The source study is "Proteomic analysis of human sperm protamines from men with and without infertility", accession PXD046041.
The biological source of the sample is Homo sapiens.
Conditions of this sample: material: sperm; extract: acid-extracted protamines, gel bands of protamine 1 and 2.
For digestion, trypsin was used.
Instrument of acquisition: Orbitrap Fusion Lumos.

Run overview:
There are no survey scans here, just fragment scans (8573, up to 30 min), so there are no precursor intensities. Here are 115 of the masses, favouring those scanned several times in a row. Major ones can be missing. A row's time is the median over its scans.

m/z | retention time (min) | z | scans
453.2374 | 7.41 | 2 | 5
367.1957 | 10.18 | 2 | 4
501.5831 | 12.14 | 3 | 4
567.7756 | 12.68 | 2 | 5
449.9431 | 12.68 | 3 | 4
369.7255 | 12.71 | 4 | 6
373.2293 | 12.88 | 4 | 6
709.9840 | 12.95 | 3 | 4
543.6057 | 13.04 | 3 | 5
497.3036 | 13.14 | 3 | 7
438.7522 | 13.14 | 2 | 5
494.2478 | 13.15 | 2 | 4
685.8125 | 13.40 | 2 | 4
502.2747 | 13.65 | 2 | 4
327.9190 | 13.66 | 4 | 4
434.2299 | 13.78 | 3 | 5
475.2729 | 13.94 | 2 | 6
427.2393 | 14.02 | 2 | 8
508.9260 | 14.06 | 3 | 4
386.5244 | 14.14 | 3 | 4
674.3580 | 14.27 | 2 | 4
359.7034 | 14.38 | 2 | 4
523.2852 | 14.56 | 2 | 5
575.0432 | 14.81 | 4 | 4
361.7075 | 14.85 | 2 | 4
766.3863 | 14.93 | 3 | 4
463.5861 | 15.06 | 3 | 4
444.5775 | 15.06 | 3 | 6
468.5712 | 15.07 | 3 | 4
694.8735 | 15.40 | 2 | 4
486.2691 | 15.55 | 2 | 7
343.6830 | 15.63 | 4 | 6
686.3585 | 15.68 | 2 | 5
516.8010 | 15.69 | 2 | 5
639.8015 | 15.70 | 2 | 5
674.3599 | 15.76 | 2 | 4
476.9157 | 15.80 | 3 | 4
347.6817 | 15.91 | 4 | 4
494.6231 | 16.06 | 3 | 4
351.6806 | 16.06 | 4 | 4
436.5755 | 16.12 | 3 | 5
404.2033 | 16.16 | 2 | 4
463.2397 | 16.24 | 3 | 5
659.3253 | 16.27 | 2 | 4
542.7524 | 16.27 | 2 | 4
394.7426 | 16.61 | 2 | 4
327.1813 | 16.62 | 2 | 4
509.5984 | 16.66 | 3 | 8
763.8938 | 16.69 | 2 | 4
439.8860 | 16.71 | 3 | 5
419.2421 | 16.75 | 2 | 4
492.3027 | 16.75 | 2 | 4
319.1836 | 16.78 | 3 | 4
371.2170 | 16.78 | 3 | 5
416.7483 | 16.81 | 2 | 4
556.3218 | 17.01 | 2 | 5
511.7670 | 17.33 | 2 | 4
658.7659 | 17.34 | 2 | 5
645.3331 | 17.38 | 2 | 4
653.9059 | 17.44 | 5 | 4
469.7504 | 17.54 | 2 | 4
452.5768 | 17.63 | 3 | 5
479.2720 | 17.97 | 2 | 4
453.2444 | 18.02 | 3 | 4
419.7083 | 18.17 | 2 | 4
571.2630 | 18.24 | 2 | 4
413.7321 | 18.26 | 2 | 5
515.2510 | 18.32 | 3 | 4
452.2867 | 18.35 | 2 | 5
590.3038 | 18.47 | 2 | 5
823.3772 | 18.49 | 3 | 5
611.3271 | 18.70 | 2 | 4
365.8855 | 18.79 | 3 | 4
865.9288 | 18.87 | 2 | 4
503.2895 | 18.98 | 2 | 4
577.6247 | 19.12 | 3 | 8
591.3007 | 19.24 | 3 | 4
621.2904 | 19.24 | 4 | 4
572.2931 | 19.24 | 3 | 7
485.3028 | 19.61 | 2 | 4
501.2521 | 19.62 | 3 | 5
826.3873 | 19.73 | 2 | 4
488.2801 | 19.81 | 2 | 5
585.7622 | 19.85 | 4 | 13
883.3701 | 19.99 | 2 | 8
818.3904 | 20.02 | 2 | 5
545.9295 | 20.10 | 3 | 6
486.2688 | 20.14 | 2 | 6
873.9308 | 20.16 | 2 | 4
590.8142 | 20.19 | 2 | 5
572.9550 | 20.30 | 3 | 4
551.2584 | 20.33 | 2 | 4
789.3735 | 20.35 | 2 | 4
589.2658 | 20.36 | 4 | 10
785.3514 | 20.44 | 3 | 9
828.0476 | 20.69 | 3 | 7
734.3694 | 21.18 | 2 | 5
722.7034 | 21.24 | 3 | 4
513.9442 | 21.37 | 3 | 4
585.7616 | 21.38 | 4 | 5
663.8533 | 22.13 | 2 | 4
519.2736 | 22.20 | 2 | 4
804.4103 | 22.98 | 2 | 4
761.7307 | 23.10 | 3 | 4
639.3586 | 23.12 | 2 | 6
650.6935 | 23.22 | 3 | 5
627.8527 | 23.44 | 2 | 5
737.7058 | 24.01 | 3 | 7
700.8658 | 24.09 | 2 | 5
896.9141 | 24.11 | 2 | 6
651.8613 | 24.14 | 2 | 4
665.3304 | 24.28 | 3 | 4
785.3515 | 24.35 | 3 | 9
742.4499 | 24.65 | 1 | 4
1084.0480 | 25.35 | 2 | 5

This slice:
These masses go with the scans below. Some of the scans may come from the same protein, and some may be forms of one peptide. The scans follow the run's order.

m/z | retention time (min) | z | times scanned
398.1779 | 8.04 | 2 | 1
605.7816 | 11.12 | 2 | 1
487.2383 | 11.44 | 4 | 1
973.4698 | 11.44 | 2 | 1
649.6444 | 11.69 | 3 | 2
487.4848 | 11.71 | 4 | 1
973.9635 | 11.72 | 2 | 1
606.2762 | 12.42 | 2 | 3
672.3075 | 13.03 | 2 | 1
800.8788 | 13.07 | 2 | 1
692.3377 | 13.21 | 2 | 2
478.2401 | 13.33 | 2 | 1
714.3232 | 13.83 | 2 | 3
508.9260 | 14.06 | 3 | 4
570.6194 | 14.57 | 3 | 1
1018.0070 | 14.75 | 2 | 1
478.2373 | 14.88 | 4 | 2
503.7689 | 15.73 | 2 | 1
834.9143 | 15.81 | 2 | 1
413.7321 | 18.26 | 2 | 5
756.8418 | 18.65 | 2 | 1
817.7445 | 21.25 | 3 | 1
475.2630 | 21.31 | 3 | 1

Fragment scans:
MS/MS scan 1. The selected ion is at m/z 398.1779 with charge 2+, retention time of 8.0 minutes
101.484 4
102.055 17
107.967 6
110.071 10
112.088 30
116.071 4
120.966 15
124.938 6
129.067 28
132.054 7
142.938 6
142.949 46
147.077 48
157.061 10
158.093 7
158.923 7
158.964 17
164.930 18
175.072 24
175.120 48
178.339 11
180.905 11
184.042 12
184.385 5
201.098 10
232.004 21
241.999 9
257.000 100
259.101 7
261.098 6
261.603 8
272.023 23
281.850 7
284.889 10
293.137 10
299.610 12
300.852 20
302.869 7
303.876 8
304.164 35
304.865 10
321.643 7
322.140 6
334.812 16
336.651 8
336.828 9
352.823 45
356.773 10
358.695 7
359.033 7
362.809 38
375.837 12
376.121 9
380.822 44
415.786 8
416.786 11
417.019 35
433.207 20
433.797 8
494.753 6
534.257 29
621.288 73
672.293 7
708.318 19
Matched peaks:
175.120 y1 +R
304.164 y2 +E
433.207 y3 +E
534.257 y4 +T
621.288 y5 +S
708.318 y6 +S
175.072 b2 +SS
158.093 y1-NH3
157.061 b2-H2O
147.077 a2
102.055 immonium E
112.088 immonium R-NH3
Candidate: SSSTEER
Estimated confidence: 99%
Source protein: Semenogelin-1 (SEMG1, P04279) (or a close relative)

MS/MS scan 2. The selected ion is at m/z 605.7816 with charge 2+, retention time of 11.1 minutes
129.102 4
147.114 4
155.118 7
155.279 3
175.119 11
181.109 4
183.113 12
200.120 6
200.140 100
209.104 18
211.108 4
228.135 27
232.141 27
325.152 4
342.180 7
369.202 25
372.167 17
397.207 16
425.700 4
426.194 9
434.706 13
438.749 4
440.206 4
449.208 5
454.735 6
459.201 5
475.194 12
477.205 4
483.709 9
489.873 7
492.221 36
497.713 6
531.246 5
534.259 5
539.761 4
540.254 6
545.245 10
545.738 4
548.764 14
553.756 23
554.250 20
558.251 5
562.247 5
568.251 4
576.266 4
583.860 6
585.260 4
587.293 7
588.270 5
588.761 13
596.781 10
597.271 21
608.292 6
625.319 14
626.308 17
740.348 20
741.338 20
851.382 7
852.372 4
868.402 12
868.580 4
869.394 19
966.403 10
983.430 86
Matched peaks:
175.119 y1 +R
232.141 y2 +G
369.202 y3 +H
625.319 y5 +QQ
740.348 y6 +D
869.394 y7 +Q[+0.9840]
983.430 y8 +N
492.221 y8^2+
548.764 y9^2+ +L
228.135 b2 +NL
342.180 b3 +N
608.292 y5-NH3
851.382 y7-H2O
852.372 y7-NH3
426.194 y7-H2O^2+
966.403 y8-NH3
483.709 y8-NH3^2+
539.761 y9-H2O^2+
540.254 y9-NH3^2+
211.108 b2-NH3
325.152 b3-NH3
200.140 a2
596.781 prec-H2O^2+
597.271 prec-NH3^2+
Candidate: NLNQ[+0.9840]DQQHGR
Estimated confidence: 40%
Also possible: NLNQDQ[+0.9840]QHGR, 35%; NLNQDQQ[+0.9840]HGR, 20%
Source protein: Semenogelin-1 (SEMG1, P04279)

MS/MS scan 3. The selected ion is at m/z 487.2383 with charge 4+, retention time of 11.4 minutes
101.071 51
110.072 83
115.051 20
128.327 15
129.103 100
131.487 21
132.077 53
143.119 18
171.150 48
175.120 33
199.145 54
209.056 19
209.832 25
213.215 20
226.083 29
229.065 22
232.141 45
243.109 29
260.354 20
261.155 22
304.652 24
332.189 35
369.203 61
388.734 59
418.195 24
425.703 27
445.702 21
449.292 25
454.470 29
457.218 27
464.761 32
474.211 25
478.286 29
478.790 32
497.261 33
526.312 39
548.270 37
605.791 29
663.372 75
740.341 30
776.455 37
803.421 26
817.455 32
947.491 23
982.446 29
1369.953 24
Matched peaks:
175.120 y1 +R
232.141 y2 +G
369.203 y3 +H
497.261 y4 +Q
740.341 y6 +DQ
982.446 y8 +NQ
548.270 y9^2+ +L
243.109 b2 +NQ
304.652 y5-NH3^2+
425.703 y7-H2O^2+
226.083 b2-NH3
101.071 immonium Q
110.072 immonium H
Candidate: NQHQTKNLNQDQQHGR
Estimated confidence: 99%
Source protein: Semenogelin-1 (SEMG1, P04279)

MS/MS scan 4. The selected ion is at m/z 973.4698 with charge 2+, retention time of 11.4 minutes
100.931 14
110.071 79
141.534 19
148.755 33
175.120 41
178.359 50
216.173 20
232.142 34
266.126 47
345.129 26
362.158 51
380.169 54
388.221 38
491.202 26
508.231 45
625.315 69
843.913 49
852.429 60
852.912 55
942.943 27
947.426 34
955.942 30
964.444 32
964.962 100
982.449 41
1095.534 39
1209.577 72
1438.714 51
The same neutral mass as scan 3, in a different charge state and at about the same time. Shared peaks include that scan's y1, y2 and y8.
Matched peaks:
175.120 y1 +R
232.142 y2 +G
625.315 y5 +QQH
982.449 y8 +NQD
1095.534 y9 +L
1209.577 y10 +N
1438.714 y12 +TK
852.429 y14^2+ +HQ
380.169 b3 +NQH
508.231 b4 +Q
964.444 y8-H2O
843.913 y14-NH3^2+
362.158 b3-H2O
491.202 b4-NH3
964.962 prec-NH3^2+
266.126 internal QH
110.071 immonium H
Candidate: NQHQTKNLNQDQQHGR
Estimated confidence: 99%
Source protein: Semenogelin-1 (SEMG1, P04279)

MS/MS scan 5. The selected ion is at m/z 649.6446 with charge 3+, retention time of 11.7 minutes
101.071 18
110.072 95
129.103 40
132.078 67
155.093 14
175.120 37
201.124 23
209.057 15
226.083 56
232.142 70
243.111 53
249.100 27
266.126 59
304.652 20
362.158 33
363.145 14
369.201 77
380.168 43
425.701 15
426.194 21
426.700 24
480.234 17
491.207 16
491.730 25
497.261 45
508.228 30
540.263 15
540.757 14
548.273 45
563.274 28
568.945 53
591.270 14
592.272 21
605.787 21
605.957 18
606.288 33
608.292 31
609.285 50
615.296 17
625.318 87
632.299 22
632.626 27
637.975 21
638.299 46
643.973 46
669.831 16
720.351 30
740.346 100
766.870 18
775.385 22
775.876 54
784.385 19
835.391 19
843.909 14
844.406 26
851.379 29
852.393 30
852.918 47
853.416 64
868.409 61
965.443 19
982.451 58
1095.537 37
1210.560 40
Compared with scan 4, this peptide measures about 0.99 Da heavier. The peaks in common include that scan's b3, b4, y1, y2, y5, y8 and y9. Shifted by that mass, divided by the ion's charge: scan 4's y10 to 1210.560, y14^2+ to 852.918.
Matched peaks:
175.120 y1 +R
232.142 y2 +G
369.201 y3 +H
497.261 y4 +Q
625.318 y5 +Q
740.346 y6 +D
868.409 y7 +Q
982.451 y8 +N
491.730 y8^2+
1095.537 y9 +L
548.273 y9^2+
1210.560 y10 +N[+0.9840]
605.787 y10^2+
669.831 y11^2+ +K
720.351 y12^2+ +T
784.385 y13^2+ +Q
852.918 y14^2+ +H
568.945 y14^3+
243.111 b2 +NQ
380.168 b3 +H
508.228 b4 +Q
609.285 b5 +T
852.393 b7 +KN[+0.9840]
426.700 b7^2+
540.263 b9^2+ +LN
480.234 y4-NH3
608.292 y5-NH3
304.652 y5-NH3^2+
851.379 y7-NH3
425.701 y7-H2O^2+
426.194 y7-NH3^2+
775.385 y13-H2O^2+
775.876 y13-NH3^2+
843.909 y14-H2O^2+
844.406 y14-NH3^2+
226.083 b2-NH3
362.158 b3-H2O
363.145 b3-NH3
491.207 b4-NH3
591.270 b5-H2O
643.973 prec-NH3^3+
266.126 internal QH
101.071 immonium Q
110.072 immonium H
853.416 y14^2+ iso1
Candidate: NQHQTKN[+0.9840]LNQDQQHGR
Estimated confidence: 99%
Source protein: Semenogelin-1 (SEMG1, P04279)

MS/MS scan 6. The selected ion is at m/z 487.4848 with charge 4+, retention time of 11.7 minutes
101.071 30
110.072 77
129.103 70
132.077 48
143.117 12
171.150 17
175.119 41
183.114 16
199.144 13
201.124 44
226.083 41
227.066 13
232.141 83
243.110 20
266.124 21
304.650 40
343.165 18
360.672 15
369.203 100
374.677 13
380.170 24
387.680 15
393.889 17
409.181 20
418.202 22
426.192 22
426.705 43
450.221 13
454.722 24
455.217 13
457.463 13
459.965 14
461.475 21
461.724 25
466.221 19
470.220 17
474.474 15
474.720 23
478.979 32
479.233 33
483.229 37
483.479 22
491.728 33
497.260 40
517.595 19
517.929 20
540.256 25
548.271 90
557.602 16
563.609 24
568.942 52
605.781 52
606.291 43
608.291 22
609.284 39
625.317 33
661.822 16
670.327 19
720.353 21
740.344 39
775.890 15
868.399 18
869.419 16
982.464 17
The same neutral mass as scan 5, in a different charge state and at about the same time. Recurring here: scan 5's y6, y7, y8, y8^2+, y9^2+, y10^2+, y12^2+ and y14^3+.
Matched peaks:
175.119 y1 +R
232.141 y2 +G
369.203 y3 +H
497.260 y4 +Q
625.317 y5 +Q
740.344 y6 +D
868.399 y7 +Q
982.464 y8 +N
491.728 y8^2+
548.271 y9^2+ +L
605.781 y10^2+ +N[+0.9840]
720.353 y12^2+ +TK
568.942 y14^3+ +HQ
243.110 b2 +NQ
380.170 b3 +H
609.284 b5 +QT
426.705 b7^2+ +KN[+0.9840]
540.256 b9^2+ +LN
608.291 y5-NH3
304.650 y5-NH3^2+
426.192 y7-NH3^2+
226.083 b2-NH3
360.672 b6-NH3^2+
483.229 prec-NH3^4+
266.124 internal QH
343.165 internal N[+0.9840]LN
101.071 immonium Q
110.072 immonium H
483.479 prec-NH3^4+ iso1
Candidate: NQHQTKN[+0.9840]LNQDQQHGR
Estimated confidence: 98%
Source protein: Semenogelin-1 (SEMG1, P04279)

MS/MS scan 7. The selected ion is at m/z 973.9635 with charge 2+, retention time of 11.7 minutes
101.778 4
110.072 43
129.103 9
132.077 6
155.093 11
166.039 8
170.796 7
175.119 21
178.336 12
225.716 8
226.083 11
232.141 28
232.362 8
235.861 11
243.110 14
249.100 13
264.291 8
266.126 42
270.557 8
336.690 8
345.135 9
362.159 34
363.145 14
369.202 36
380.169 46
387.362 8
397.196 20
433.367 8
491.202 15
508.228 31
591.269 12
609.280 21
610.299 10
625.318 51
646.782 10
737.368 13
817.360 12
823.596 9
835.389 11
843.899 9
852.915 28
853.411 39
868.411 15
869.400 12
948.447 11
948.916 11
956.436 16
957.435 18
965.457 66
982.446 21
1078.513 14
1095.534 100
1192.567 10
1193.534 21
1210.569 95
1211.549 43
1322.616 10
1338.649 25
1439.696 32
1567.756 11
The same neutral mass as scan 5, in a different charge state and at about the same time. Shared peaks include that scan's y2, y3, y5, y7, y8, y9, y10 and y14^2+.
Matched peaks:
175.119 y1 +R
232.141 y2 +G
369.202 y3 +H
625.318 y5 +QQ
868.411 y7 +QD
982.446 y8 +N
1095.534 y9 +L
1210.569 y10 +N[+0.9840]
1338.649 y11 +K
1439.696 y12 +T
1567.756 y13 +Q
852.915 y14^2+ +H
243.110 b2 +NQ
380.169 b3 +H
508.228 b4 +Q
609.280 b5 +T
737.368 b6 +K
1322.616 b11
1078.513 y9-NH3
1192.567 y10-H2O
1193.534 y10-NH3
843.899 y14-H2O^2+
226.083 b2-NH3
362.159 b3-H2O
363.145 b3-NH3
491.202 b4-NH3
591.269 b5-H2O
948.447 b8-NH3
965.457 prec-NH3^2+
266.126 internal QH
110.072 immonium H
853.411 y14^2+ iso1
Candidate: NQHQTKN[+0.9840]LNQDQQHGR
Estimated confidence: 99%
Source protein: Semenogelin-1 (SEMG1, P04279)

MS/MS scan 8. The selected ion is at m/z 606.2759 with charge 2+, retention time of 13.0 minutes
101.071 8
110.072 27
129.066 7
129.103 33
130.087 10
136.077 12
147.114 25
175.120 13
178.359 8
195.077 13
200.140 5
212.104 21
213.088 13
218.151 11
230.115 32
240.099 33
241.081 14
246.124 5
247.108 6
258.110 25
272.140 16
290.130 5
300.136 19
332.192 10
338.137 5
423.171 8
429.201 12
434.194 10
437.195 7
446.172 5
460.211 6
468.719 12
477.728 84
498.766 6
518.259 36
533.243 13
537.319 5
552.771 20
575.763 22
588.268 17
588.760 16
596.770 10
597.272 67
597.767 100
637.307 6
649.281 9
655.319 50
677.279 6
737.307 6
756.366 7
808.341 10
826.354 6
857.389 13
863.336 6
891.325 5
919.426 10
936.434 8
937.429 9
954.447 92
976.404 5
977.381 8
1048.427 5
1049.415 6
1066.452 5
Matched peaks:
147.114 y1 +K
218.151 y2 +A
332.192 y3 +N
518.259 y5 +GE
655.319 y6 +H
857.389 y7 +W[+15.9949]
429.201 y7^2+
954.447 y8 +P
477.728 y8^2+
258.110 b2 +QE
129.103 y1-H2O
130.087 y1-NH3
200.140 y2-H2O
637.307 y6-H2O
936.434 y8-H2O
937.429 y8-NH3
468.719 y8-H2O^2+
533.243 y9-H2O^2+
240.099 b2-H2O
241.081 b2-NH3
338.137 b3-NH3
863.336 b7-NH3
976.404 b8-H2O
977.381 b8-NH3
101.071 a1
230.115 a2
597.272 prec-H2O^2+
597.767 prec-NH3^2+
272.140 internal PW[+15.9949]-CO
300.136 internal PW[+15.9949]
437.195 internal PW[+15.9949]H
737.307 internal PW[+15.9949]HGEN
110.072 immonium H
Candidate: QEPW[+15.9949]HGENAK
Estimated confidence: 75%
Source protein: Semenogelin-1 (SEMG1, P04279), if the peptide is right

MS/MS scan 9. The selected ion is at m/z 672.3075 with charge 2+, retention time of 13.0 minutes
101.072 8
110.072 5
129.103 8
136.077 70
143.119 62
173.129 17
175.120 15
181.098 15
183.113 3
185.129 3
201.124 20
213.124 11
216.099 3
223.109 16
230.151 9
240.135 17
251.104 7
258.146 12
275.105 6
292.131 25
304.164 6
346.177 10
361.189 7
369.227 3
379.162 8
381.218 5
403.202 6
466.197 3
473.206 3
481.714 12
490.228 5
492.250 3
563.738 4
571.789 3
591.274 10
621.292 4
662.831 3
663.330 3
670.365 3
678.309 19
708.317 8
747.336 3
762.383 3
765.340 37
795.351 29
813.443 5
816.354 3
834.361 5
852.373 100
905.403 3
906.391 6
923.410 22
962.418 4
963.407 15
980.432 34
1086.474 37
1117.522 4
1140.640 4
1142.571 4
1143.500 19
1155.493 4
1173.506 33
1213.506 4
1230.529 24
Matched peaks:
175.120 y1 +R
304.164 y2 +E
490.228 y3 +E[+57.0215]
591.274 y4 +T
678.309 y5 +S
765.340 y6 +S
852.373 y7 +S
980.432 y8 +Q
1143.500 y9 +Y
1230.529 y10 +S
201.124 b2 +IS
492.250 b4 +YQ
473.206 y3-NH3
747.336 y6-H2O
834.361 y7-H2O
962.418 y8-H2O
963.407 y8-NH3
481.714 y8-H2O^2+
563.738 y9-NH3^2+
1213.506 y10-NH3
183.113 b2-H2O
346.177 b3-H2O
173.129 a2
216.099 internal QS
223.109 internal SY-CO
251.104 internal SY
292.131 internal YQ
379.162 internal SYQ
466.197 internal SYQS
101.072 immonium Q
136.077 immonium Y
Candidate: ISYQSSSTE[+57.0215]ER
Estimated confidence: 50%
Also possible: ISYQSSSTEE[+57.0215]R, 25%
Source protein: Semenogelin-1 (SEMG1, P04279) (or a close relative), if the peptide is right

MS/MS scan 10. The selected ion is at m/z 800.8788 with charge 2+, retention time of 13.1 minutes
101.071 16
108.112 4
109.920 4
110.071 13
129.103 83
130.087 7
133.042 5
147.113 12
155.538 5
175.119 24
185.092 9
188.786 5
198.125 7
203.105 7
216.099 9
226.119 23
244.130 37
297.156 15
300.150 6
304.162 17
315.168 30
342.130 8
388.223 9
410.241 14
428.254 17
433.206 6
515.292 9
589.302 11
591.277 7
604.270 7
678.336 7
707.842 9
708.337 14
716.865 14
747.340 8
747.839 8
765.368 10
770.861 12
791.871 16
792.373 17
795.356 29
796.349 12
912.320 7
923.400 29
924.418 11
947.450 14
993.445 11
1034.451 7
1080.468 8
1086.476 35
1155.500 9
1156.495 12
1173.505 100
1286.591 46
Against scan 1, this peptide measures about 805.40 Da heavier. Shared peaks include scan 1's y1, y2 and y3.
Matched peaks:
175.119 y1 +R
304.162 y2 +E
433.206 y3 +E
795.356 y7
923.400 y8 +Q
1086.476 y9 +Y
1173.505 y10 +S
1286.591 y11 +I
707.842 y12^2+ +K
765.368 y13^2+ +N[+0.9840]
315.168 b3 +AN[+0.9840]K
428.254 b4 +I
515.292 b5 +S
678.336 b6 +Y
1155.500 y10-H2O
1156.495 y10-NH3
297.156 b3-H2O
410.241 b4-H2O
791.871 prec-H2O^2+
792.373 prec-NH3^2+
216.099 internal QS
244.130 internal N[+0.9840]K
101.071 immonium Q
Candidate: AN[+0.9840]KISYQSSSTEER
Estimated confidence: 99%
Source protein: Semenogelin-1 (SEMG1, P04279)

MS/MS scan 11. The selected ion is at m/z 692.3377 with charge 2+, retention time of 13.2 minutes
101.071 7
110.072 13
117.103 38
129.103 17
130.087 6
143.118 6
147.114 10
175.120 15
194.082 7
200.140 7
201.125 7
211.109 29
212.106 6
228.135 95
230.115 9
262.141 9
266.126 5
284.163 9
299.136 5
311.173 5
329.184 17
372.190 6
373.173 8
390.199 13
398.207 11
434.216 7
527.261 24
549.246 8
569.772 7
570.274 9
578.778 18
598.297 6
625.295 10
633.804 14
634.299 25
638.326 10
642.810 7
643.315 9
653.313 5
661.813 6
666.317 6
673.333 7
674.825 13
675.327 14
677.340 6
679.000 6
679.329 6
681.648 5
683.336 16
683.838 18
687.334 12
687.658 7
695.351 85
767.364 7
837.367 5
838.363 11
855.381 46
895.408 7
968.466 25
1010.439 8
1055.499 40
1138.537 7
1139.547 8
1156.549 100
Matched peaks:
147.114 y1 +K
262.141 y2 +D
390.199 y3 +Q
527.261 y4 +H
598.297 y5 +A
695.351 y6 +P
855.381 y7 +C[+57.0215]
968.466 y8 +L
1055.499 y9 +S
1156.549 y10 +T
578.778 y10^2+
642.810 y11^2+ +Q
228.135 b2 +VQ
329.184 b3 +T
129.103 y1-H2O
130.087 y1-NH3
372.190 y3-H2O
373.173 y3-NH3
677.340 y6-H2O
837.367 y7-H2O
838.363 y7-NH3
1138.537 y10-H2O
569.772 y10-H2O^2+
633.804 y11-H2O^2+
634.299 y11-NH3^2+
211.109 b2-NH3
311.173 b3-H2O
398.207 b4-H2O
200.140 a2
683.336 prec-H2O^2+
201.125 internal SL
212.106 internal QT-H2O
230.115 internal QT
266.126 internal HQ
434.216 internal PAHQ
549.246 internal PAHQD
101.071 immonium Q
110.072 immonium H
570.274 y10-H2O^2+ iso1
643.315 y11^2+ iso1
683.838 prec-H2O^2+ iso1
1139.547 y10-H2O iso1
Candidate: VQTSLC[+57.0215]PAHQDK
Estimated confidence: 99%
Source protein: Semenogelin-1 (SEMG1, P04279)

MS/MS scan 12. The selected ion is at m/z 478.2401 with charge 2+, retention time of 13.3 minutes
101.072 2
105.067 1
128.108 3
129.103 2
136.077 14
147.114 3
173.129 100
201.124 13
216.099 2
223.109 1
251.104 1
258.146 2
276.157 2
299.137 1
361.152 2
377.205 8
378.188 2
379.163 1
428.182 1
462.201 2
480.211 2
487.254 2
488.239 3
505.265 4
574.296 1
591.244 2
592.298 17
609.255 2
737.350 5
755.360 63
Matched peaks:
147.114 y1 +K
276.157 y2 +E
377.205 y3 +T
505.265 y4 +Q
592.298 y5 +S
755.360 y6 +Y
378.188 y6^2+
201.124 b2 +SI
129.103 y1-H2O
258.146 y2-H2O
487.254 y4-H2O
488.239 y4-NH3
737.350 y6-H2O
173.129 a2
216.099 internal SQ
223.109 internal YS-CO
251.104 internal YS
361.152 internal YSQ-H2O
379.163 internal YSQ
480.211 internal YSQT
101.072 immonium Q
136.077 immonium Y
Candidate: SIYSQTEK
Estimated confidence: 99%
Source protein: Semenogelin-1 (SEMG1, P04279)

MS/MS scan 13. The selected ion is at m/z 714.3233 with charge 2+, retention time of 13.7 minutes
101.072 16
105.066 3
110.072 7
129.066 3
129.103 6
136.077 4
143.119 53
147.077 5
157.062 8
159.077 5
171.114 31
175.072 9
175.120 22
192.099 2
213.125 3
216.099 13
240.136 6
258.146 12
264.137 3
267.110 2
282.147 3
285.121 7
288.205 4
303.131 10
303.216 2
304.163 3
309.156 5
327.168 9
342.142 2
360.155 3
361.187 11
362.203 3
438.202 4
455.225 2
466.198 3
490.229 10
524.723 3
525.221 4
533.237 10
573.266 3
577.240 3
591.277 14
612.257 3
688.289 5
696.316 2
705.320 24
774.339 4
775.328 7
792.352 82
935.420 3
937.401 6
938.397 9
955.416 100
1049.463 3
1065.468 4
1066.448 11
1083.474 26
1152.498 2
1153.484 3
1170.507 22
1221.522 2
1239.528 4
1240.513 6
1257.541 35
Matched peaks:
175.120 y1 +R
361.187 y2 +E[+57.0215]
490.229 y3 +E
591.277 y4 +T
705.320 y5 +N
792.352 y6 +S
955.416 y7 +Y
1083.474 y8 +Q
1170.507 y9 +S
1257.541 y10 +S
171.114 b2 +GI
258.146 b3 +S
573.266 y4-H2O
688.289 y5-NH3
774.339 y6-H2O
775.328 y6-NH3
937.401 y7-H2O
938.397 y7-NH3
1065.468 y8-H2O
1066.448 y8-NH3
533.237 y8-H2O^2+
1152.498 y9-H2O
1153.484 y9-NH3
577.240 y9-NH3^2+
1239.528 y10-H2O
1240.513 y10-NH3
240.136 b3-H2O
327.168 b4-H2O
455.225 b5-H2O
1049.463 b10-H2O
143.119 a2
147.077 internal SS-CO
157.062 internal SS-H2O
175.072 internal SS
216.099 internal SQ
285.121 internal SSQ-H2O
303.131 internal SSQ
466.198 internal SSQY
101.072 immonium Q
136.077 immonium Y
Candidate: GISSQYSNTEE[+57.0215]R
Estimated confidence: 45%
Also possible: GISSQYSNTE[+57.0215]ER, 25%
Source protein: Semenogelin-1 (SEMG1, P04279), if the peptide is right

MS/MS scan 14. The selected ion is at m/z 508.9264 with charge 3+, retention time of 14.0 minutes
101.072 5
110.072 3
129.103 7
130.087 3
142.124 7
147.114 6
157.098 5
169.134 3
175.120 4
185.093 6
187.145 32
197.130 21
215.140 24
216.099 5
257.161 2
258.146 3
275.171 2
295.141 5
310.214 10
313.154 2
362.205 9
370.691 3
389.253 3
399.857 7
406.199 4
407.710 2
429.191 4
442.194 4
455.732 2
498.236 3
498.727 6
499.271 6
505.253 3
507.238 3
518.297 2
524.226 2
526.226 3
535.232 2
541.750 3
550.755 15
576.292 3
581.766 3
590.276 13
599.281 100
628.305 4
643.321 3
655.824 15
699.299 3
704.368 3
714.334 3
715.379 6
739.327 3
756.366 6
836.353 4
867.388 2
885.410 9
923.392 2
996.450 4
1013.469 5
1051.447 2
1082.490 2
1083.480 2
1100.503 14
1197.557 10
Matched peaks:
147.114 y1 +K
275.171 y2 +Q
362.205 y3 +S
628.305 y5 +EH
756.366 y6 +Q
885.410 y7 +E
1013.469 y8 +Q
507.238 y8^2+
1100.503 y9 +S
550.755 y9^2+
1197.557 y10 +P
599.281 y10^2+
399.857 y10^3+
655.824 y11^2+ +I
215.140 b2 +IT
129.103 y1-H2O
130.087 y1-NH3
257.161 y2-H2O
258.146 y2-NH3
996.450 y8-NH3
498.236 y8-H2O^2+
498.727 y8-NH3^2+
1082.490 y9-H2O
1083.480 y9-NH3
541.750 y9-H2O^2+
590.276 y10-H2O^2+
197.130 b2-H2O
310.214 b3-H2O
187.145 a2
157.098 internal PS-CO
185.093 internal PS
216.099 internal SQ
295.141 internal PSQ-H2O
313.154 internal PSQ
442.194 internal PSQE
699.299 internal PSQEQE
101.072 immonium Q
110.072 immonium H
Candidate: ITIPSQEQEHSQK
Estimated confidence: 99%
Source protein: Semenogelin-1 (SEMG1, P04279)

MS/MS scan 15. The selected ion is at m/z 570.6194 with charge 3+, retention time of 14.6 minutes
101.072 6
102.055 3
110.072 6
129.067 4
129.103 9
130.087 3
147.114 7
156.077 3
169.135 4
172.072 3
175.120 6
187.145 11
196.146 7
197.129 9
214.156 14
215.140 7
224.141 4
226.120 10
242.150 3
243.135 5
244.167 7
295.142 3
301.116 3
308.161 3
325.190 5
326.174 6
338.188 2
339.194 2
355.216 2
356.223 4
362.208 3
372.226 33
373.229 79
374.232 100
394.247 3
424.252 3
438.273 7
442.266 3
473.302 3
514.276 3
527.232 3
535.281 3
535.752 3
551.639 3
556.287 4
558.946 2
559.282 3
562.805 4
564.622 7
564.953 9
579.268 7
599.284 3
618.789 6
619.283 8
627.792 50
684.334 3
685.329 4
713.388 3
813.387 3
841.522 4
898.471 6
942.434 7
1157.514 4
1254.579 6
Against scan 14, this peptide measures about 185.08 Da heavier. The peaks in common include that scan's y1 and y3. Shifted by that mass: scan 14's y5 to 813.387 (y6 here).
Matched peaks:
147.114 y1 +K
362.208 y3 +SQ
556.287 y4 +H[+57.0215]
685.329 y5 +E
813.387 y6 +Q
942.434 y7 +E
535.752 y8^2+ +Q
1157.514 y9 +S
579.268 y9^2+
1254.579 y10 +P
627.792 y10^2+
684.334 y11^2+ +I
242.150 b2 +QI
129.103 y1-H2O
130.087 y1-NH3
527.232 y8-NH3^2+
618.789 y10-H2O^2+
619.283 y10-NH3^2+
224.141 b2-H2O
325.190 b3-H2O
326.174 b3-NH3
438.273 b4-H2O
101.072 a1
214.156 a2
564.622 prec-H2O^3+
564.953 prec-NH3^3+
102.055 immonium E
110.072 immonium H
Candidate: QITIPSQEQEH[+57.0215]SQK
Estimated confidence: 85%
Source protein: Semenogelin-1 (SEMG1, P04279)

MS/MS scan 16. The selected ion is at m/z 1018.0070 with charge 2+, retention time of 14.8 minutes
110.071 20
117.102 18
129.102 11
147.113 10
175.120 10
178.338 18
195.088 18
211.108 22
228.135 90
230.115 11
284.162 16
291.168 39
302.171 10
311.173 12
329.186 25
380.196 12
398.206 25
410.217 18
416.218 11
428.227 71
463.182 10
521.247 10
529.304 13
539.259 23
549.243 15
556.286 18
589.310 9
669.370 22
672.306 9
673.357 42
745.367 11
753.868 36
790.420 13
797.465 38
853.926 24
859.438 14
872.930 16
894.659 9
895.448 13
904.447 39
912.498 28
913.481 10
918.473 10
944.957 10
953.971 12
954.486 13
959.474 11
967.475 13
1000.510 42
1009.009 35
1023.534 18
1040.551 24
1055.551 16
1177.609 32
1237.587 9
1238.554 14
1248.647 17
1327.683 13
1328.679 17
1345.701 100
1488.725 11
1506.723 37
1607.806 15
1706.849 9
Matched peaks: -
Candidate: unknown

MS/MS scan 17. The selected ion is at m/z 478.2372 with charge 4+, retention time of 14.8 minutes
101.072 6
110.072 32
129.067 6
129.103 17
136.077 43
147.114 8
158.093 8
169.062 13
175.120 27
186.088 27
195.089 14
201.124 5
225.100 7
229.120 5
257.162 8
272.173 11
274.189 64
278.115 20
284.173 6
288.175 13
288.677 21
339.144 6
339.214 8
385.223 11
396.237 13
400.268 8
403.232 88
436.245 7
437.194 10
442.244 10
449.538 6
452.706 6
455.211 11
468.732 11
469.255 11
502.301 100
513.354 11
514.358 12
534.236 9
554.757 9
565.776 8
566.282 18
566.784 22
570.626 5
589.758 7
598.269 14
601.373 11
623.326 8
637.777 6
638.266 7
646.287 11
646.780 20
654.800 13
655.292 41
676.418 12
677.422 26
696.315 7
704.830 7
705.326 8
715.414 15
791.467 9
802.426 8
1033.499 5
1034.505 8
Matched peaks:
175.120 y1 +R
274.189 y2 +V
403.232 y3 +E
502.301 y4 +V
601.373 y5 +V
715.414 y6 +N
339.144 b3 +NSH
452.706 b8^2+
534.236 b9^2+ +Y
598.269 b10^2+ +Q
655.292 b11^2+ +N
437.194 b11^3+
704.830 b12^2+ +V
158.093 y1-NH3
257.162 y2-NH3
385.223 y3-H2O
225.100 b4-H2O^2+
589.758 b10-NH3^2+
646.287 b11-H2O^2+
646.780 b11-NH3^2+
696.315 b12-NH3^2+
195.089 internal GH
201.124 internal VE-CO
229.120 internal VE
101.072 immonium Q
110.072 immonium H
136.077 immonium Y
705.326 b12^2+ iso1
Candidate: NSHQN[+0.9840]KGHYQNVVEVR
Estimated confidence: 45%
Also possible: NSHQ[+0.9840]NKGHYQNVVEVR, 30%; N[+0.9840]SHQNKGHYQNVVEVR, 15%
Source protein: Semenogelin-1 (SEMG1, P04279)

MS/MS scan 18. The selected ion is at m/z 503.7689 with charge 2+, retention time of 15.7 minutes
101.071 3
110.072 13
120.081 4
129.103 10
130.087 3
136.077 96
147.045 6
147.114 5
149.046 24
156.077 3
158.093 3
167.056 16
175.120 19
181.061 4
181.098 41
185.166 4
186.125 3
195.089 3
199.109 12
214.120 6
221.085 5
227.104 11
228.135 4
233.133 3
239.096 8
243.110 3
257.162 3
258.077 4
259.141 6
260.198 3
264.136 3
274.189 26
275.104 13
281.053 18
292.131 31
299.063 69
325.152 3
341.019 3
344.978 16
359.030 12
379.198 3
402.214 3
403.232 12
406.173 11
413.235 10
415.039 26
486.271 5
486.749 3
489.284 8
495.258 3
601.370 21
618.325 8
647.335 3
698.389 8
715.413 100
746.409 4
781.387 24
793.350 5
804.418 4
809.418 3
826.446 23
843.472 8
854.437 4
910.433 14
Matched peaks:
175.120 y1 +R
274.189 y2 +V
403.232 y3 +E
601.370 y5 +VV
715.413 y6 +N
843.472 y7 +Q
292.131 b2 +YQ
406.173 b3 +N
158.093 y1-NH3
257.162 y2-NH3
698.389 y6-NH3
826.446 y7-NH3
413.235 y7-H2O^2+
275.104 b2-NH3
264.136 a2
495.258 prec-NH3^2+
186.125 internal NV-CO
214.120 internal NV
243.110 internal QN
101.071 immonium Q
136.077 immonium Y
Candidate: YQNVVEVR
Estimated confidence: 99%
Source protein: Semenogelin-1 (SEMG1, P04279)

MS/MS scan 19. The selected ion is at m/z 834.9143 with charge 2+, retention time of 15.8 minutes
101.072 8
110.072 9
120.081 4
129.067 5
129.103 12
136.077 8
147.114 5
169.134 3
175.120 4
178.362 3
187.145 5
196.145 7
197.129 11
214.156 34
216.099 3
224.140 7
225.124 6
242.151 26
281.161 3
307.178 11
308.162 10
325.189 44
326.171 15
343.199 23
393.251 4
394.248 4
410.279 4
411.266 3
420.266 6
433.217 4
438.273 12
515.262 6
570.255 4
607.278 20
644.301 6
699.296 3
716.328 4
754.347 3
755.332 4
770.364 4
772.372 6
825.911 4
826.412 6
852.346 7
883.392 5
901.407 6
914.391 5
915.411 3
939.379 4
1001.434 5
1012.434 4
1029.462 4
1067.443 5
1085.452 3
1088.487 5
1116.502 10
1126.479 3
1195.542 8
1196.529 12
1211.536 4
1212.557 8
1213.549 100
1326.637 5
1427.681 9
Against scan 15, this peptide measures about 41.02 Da lighter. Shared peaks include that scan's b2 and y1. Moved by the same mass: scan 15's y4 to 515.262, y5 to 644.301, y6 to 772.372, y7 to 901.407, y9 to 1116.502.
Matched peaks:
147.114 y1 +K
515.262 y4 +H[+15.9949]SQ
644.301 y5 +E
772.372 y6 +Q
901.407 y7 +E
1029.462 y8 +Q
1116.502 y9 +S
1213.549 y10 +P
607.278 y10^2+
1326.637 y11 +I
1427.681 y12 +T
242.151 b2 +QI
343.199 b3 +T
129.103 y1-H2O
754.347 y6-H2O
755.332 y6-NH3
883.392 y7-H2O
1012.434 y8-NH3
1195.542 y10-H2O
1196.529 y10-NH3
224.140 b2-H2O
225.124 b2-NH3
325.189 b3-H2O
326.171 b3-NH3
438.273 b4-H2O
101.072 a1
214.156 a2
825.911 prec-H2O^2+
826.412 prec-NH3^2+
216.099 internal SQ
570.255 internal PSQEQ
699.296 internal PSQEQE
110.072 immonium H
Candidate: QITIPSQEQEH[+15.9949]SQK
Estimated confidence: 70%
Source protein: Semenogelin-1 (SEMG1, P04279), if the peptide is right

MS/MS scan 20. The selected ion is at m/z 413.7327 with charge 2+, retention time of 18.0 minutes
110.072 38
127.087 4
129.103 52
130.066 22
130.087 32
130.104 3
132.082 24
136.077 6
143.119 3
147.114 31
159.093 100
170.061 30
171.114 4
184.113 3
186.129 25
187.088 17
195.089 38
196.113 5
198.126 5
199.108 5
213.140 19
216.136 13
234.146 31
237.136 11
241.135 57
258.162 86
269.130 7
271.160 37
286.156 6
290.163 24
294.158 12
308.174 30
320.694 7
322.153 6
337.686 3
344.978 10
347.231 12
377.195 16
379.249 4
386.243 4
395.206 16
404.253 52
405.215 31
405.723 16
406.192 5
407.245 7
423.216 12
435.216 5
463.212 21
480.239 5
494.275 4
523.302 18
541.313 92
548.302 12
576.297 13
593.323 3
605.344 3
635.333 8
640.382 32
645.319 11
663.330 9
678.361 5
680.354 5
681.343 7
Matched peaks:
147.114 y1 +K
234.146 y2 +S
347.231 y3 +L
404.253 y4 +G
541.313 y5 +H
271.160 y5^2+
640.382 y6 +V
320.694 y6^2+
286.156 b2 +WV
423.216 b3 +H
480.239 b4 +G
593.323 b5 +L
680.354 b6 +S
129.103 y1-H2O
130.087 y1-NH3
216.136 y2-H2O
386.243 y4-H2O
523.302 y5-H2O
258.162 a2
143.119 internal GL-CO
171.114 internal GL
195.089 internal HG
237.136 internal VH
294.158 internal VHG
308.174 internal HGL
395.206 internal HGLS
407.245 internal VHGL
110.072 immonium H
159.093 immonium W
Candidate: WVHGLSK
Estimated confidence: 99%
Source protein: Semenogelin-1 (SEMG1, P04279) (or a close relative)

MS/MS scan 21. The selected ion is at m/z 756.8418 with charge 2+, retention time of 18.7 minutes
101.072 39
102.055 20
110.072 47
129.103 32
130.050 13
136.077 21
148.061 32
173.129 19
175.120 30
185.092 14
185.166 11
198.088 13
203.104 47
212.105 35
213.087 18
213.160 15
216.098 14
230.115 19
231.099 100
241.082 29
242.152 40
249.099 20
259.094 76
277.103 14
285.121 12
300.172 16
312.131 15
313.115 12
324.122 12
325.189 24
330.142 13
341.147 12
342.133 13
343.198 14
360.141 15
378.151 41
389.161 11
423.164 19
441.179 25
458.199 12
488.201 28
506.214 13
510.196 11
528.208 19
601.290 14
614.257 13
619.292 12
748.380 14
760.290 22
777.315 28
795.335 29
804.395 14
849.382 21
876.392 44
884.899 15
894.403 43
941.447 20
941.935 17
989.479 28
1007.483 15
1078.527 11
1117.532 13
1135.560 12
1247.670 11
Matched peaks:
148.061 y1 +E
277.103 y2 +E
378.151 y3 +T
506.214 y4 +Q
619.292 y5 +L
330.142 b4
458.199 b5 +Q
795.335 b8 +SSY
894.403 b9 +V
1007.483 b10 +L
1135.560 b11 +Q
130.050 y1-H2O
259.094 y2-H2O
360.141 y3-H2O
488.201 y4-H2O
601.290 y5-H2O
312.131 b4-H2O
313.115 b4-NH3
441.179 b5-NH3
528.208 b6-NH3
614.257 b7-H2O
777.315 b8-H2O
876.392 b9-H2O
989.479 b10-H2O
1117.532 b11-H2O
101.072 a1
185.166 internal VL-CO
198.088 internal SQ-H2O
203.104 internal TE-CO
212.105 internal QT-H2O
213.087 internal TE-H2O
213.160 internal VL
216.098 internal SQ
230.115 internal QT
231.099 internal TE
242.152 internal LQ
325.189 internal LQT-H2O
343.198 internal LQT
102.055 immonium E
136.077 immonium Y
Candidate: QGGSQSSYVLQTEE
Estimated confidence: 99%
Source protein: Semenogelin-1 (SEMG1, P04279) (or a close relative)

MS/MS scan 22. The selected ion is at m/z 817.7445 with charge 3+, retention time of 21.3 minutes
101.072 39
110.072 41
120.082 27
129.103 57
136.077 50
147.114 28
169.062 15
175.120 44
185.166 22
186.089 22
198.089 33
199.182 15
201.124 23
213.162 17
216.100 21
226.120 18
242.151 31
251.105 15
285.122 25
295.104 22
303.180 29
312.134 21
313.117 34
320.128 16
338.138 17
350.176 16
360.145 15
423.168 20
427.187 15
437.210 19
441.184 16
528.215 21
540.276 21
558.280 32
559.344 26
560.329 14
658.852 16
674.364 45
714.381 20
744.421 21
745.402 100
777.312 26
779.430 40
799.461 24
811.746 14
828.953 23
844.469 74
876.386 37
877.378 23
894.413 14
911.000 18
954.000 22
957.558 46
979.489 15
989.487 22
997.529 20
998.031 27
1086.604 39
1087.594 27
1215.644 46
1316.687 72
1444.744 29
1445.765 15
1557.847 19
Compared with scan 21, this peptide measures about 938.54 Da heavier. Recurring here: that scan's b9. Moved by the same mass: scan 21's y1 to 1086.604 (y9 here), y2 to 1215.644 (y10 here), y3 to 1316.687 (y11 here), y4 to 1444.744 (y12 here), y5 to 1557.847 (y13 here).
Matched peaks:
175.120 y1 +R
303.180 y2 +Q
560.329 y4 +KQ[+0.9840]
674.364 y5 +N
745.402 y6 +A
844.469 y7 +V
957.558 y8 +L
1086.604 y9 +E
1215.644 y10 +E
1316.687 y11 +T
658.852 y11^2+
1444.744 y12 +Q
1557.847 y13 +L
779.430 y13^2+
828.953 y14^2+ +V
954.000 y16^2+ +SY
997.529 y17^2+ +S
186.089 b2 +QG
894.413 b9
169.062 b2-NH3
312.134 b4-H2O
313.117 b4-NH3
441.184 b5-NH3
528.215 b6-NH3
777.312 b8-H2O
876.386 b9-H2O
877.378 b9-NH3
989.487 b10-H2O
101.072 a1
811.746 prec-H2O^3+
185.166 internal VL-CO
198.089 internal SQ-H2O
213.162 internal VL
216.100 internal SQ
242.151 internal LQ
251.105 internal SY
320.128 internal SSY-H2O
338.138 internal SSY
350.176 internal SYV
360.145 internal TEE
437.210 internal SSYV
136.077 immonium Y
998.031 y17^2+ iso1
Candidate: QGGSQSSYVLQTEELVANKQ[+0.9840]QR
Estimated confidence: 50%
Also possible: QGGSQSSYVLQTEELVAN[+0.9840]KQQR, 45%; QGGSQSSYVLQTEELVANKQQ[+0.9840]R, 5%
Source protein: Semenogelin-1 (SEMG1, P04279)

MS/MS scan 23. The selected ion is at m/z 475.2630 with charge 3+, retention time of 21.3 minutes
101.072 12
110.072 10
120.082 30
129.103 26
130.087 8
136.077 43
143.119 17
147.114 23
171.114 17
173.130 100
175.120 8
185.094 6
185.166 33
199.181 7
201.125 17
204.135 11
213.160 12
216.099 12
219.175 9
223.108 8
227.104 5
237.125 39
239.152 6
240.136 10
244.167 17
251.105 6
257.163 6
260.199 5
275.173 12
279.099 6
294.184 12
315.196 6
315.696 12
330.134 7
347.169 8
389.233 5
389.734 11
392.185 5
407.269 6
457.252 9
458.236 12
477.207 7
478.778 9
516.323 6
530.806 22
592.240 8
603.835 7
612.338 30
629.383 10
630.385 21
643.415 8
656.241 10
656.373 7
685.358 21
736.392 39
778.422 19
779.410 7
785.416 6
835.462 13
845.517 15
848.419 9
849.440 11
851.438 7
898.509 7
Against scan 12, the neutral mass is about 468.30 Da heavier. Recurring here: scan 12's b2 and y1. Shifted by that mass, divided by the ion's charge: scan 12's y3 to 845.517 (y8 here), y6^2+ to 612.338 (y11^2+ here).
Matched peaks:
147.114 y1 +K
204.135 y2 +G
275.173 y3 +A
244.167 y5^2+ +LV
845.517 y8 +TEK
530.806 y10^2+ +SQ
612.338 y11^2+ +Y
201.125 b2 +SI
129.103 y1-H2O
130.087 y1-NH3
257.163 y3-H2O
478.778 y9-NH3^2+
173.130 a2
101.072 immonium Q
136.077 immonium Y
Candidate: SIYSQTEKLVAGK
Estimated confidence: 99%
Source protein: Semenogelin-1 (SEMG1, P04279)

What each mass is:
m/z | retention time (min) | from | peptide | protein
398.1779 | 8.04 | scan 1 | SSSTEER | SEMG1 (or a close relative)
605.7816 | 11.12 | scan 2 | NLNQ[+0.9840]DQQHGR (site uncertain) | SEMG1
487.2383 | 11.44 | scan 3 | NQHQTKNLNQDQQHGR | SEMG1
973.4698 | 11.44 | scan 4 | NQHQTKNLNQDQQHGR | SEMG1
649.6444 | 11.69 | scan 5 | NQHQTKN[+0.9840]LNQDQQHGR | SEMG1
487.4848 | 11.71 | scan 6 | NQHQTKN[+0.9840]LNQDQQHGR | SEMG1
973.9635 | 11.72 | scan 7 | NQHQTKN[+0.9840]LNQDQQHGR | SEMG1
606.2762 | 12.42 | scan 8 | QEPW[+15.9949]HGENAK (uncertain) | SEMG1, if the peptide is right
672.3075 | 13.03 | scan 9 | ISYQSSSTE[+57.0215]ER (uncertain) | SEMG1 (or a close relative), if the peptide is right
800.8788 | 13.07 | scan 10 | AN[+0.9840]KISYQSSSTEER | SEMG1
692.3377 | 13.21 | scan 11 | VQTSLC[+57.0215]PAHQDK | SEMG1
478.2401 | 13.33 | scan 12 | SIYSQTEK | SEMG1
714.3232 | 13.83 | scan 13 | GISSQYSNTEE[+57.0215]R (only a guess) | SEMG1, if the peptide is right
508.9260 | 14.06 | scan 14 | ITIPSQEQEHSQK | SEMG1
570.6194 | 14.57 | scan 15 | QITIPSQEQEH[+57.0215]SQK | SEMG1
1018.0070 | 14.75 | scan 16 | unlabelled | -
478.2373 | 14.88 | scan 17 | NSHQN[+0.9840]KGHYQNVVEVR (site uncertain) | SEMG1
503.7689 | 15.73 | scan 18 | YQNVVEVR | SEMG1
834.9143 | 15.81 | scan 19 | QITIPSQEQEH[+15.9949]SQK (uncertain) | SEMG1, if the peptide is right
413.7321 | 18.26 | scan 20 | WVHGLSK | SEMG1 (or a close relative)
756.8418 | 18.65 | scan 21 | QGGSQSSYVLQTEE | SEMG1 (or a close relative)
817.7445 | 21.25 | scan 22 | QGGSQSSYVLQTEELVANKQ[+0.9840]QR (site uncertain) | SEMG1
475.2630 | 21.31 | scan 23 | SIYSQTEKLVAGK | SEMG1

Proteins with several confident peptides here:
- Scans 1, 2, 3, 4, 5, 6, 7, 10, 11, 12, 14, 15, 17, 18, 20, 21, 22 and 23: 14 peptides of Semenogelin-1 (SEMG1, P04279). These scans cover residues 167-173, 187-208, 212-227, 234-245, 266-281, 283-296, 329-342 and 373-385 of its 462 residues. 3 of the peptides could also come from a close relative. Scans 8, 9, 13 and 19 may belong here too.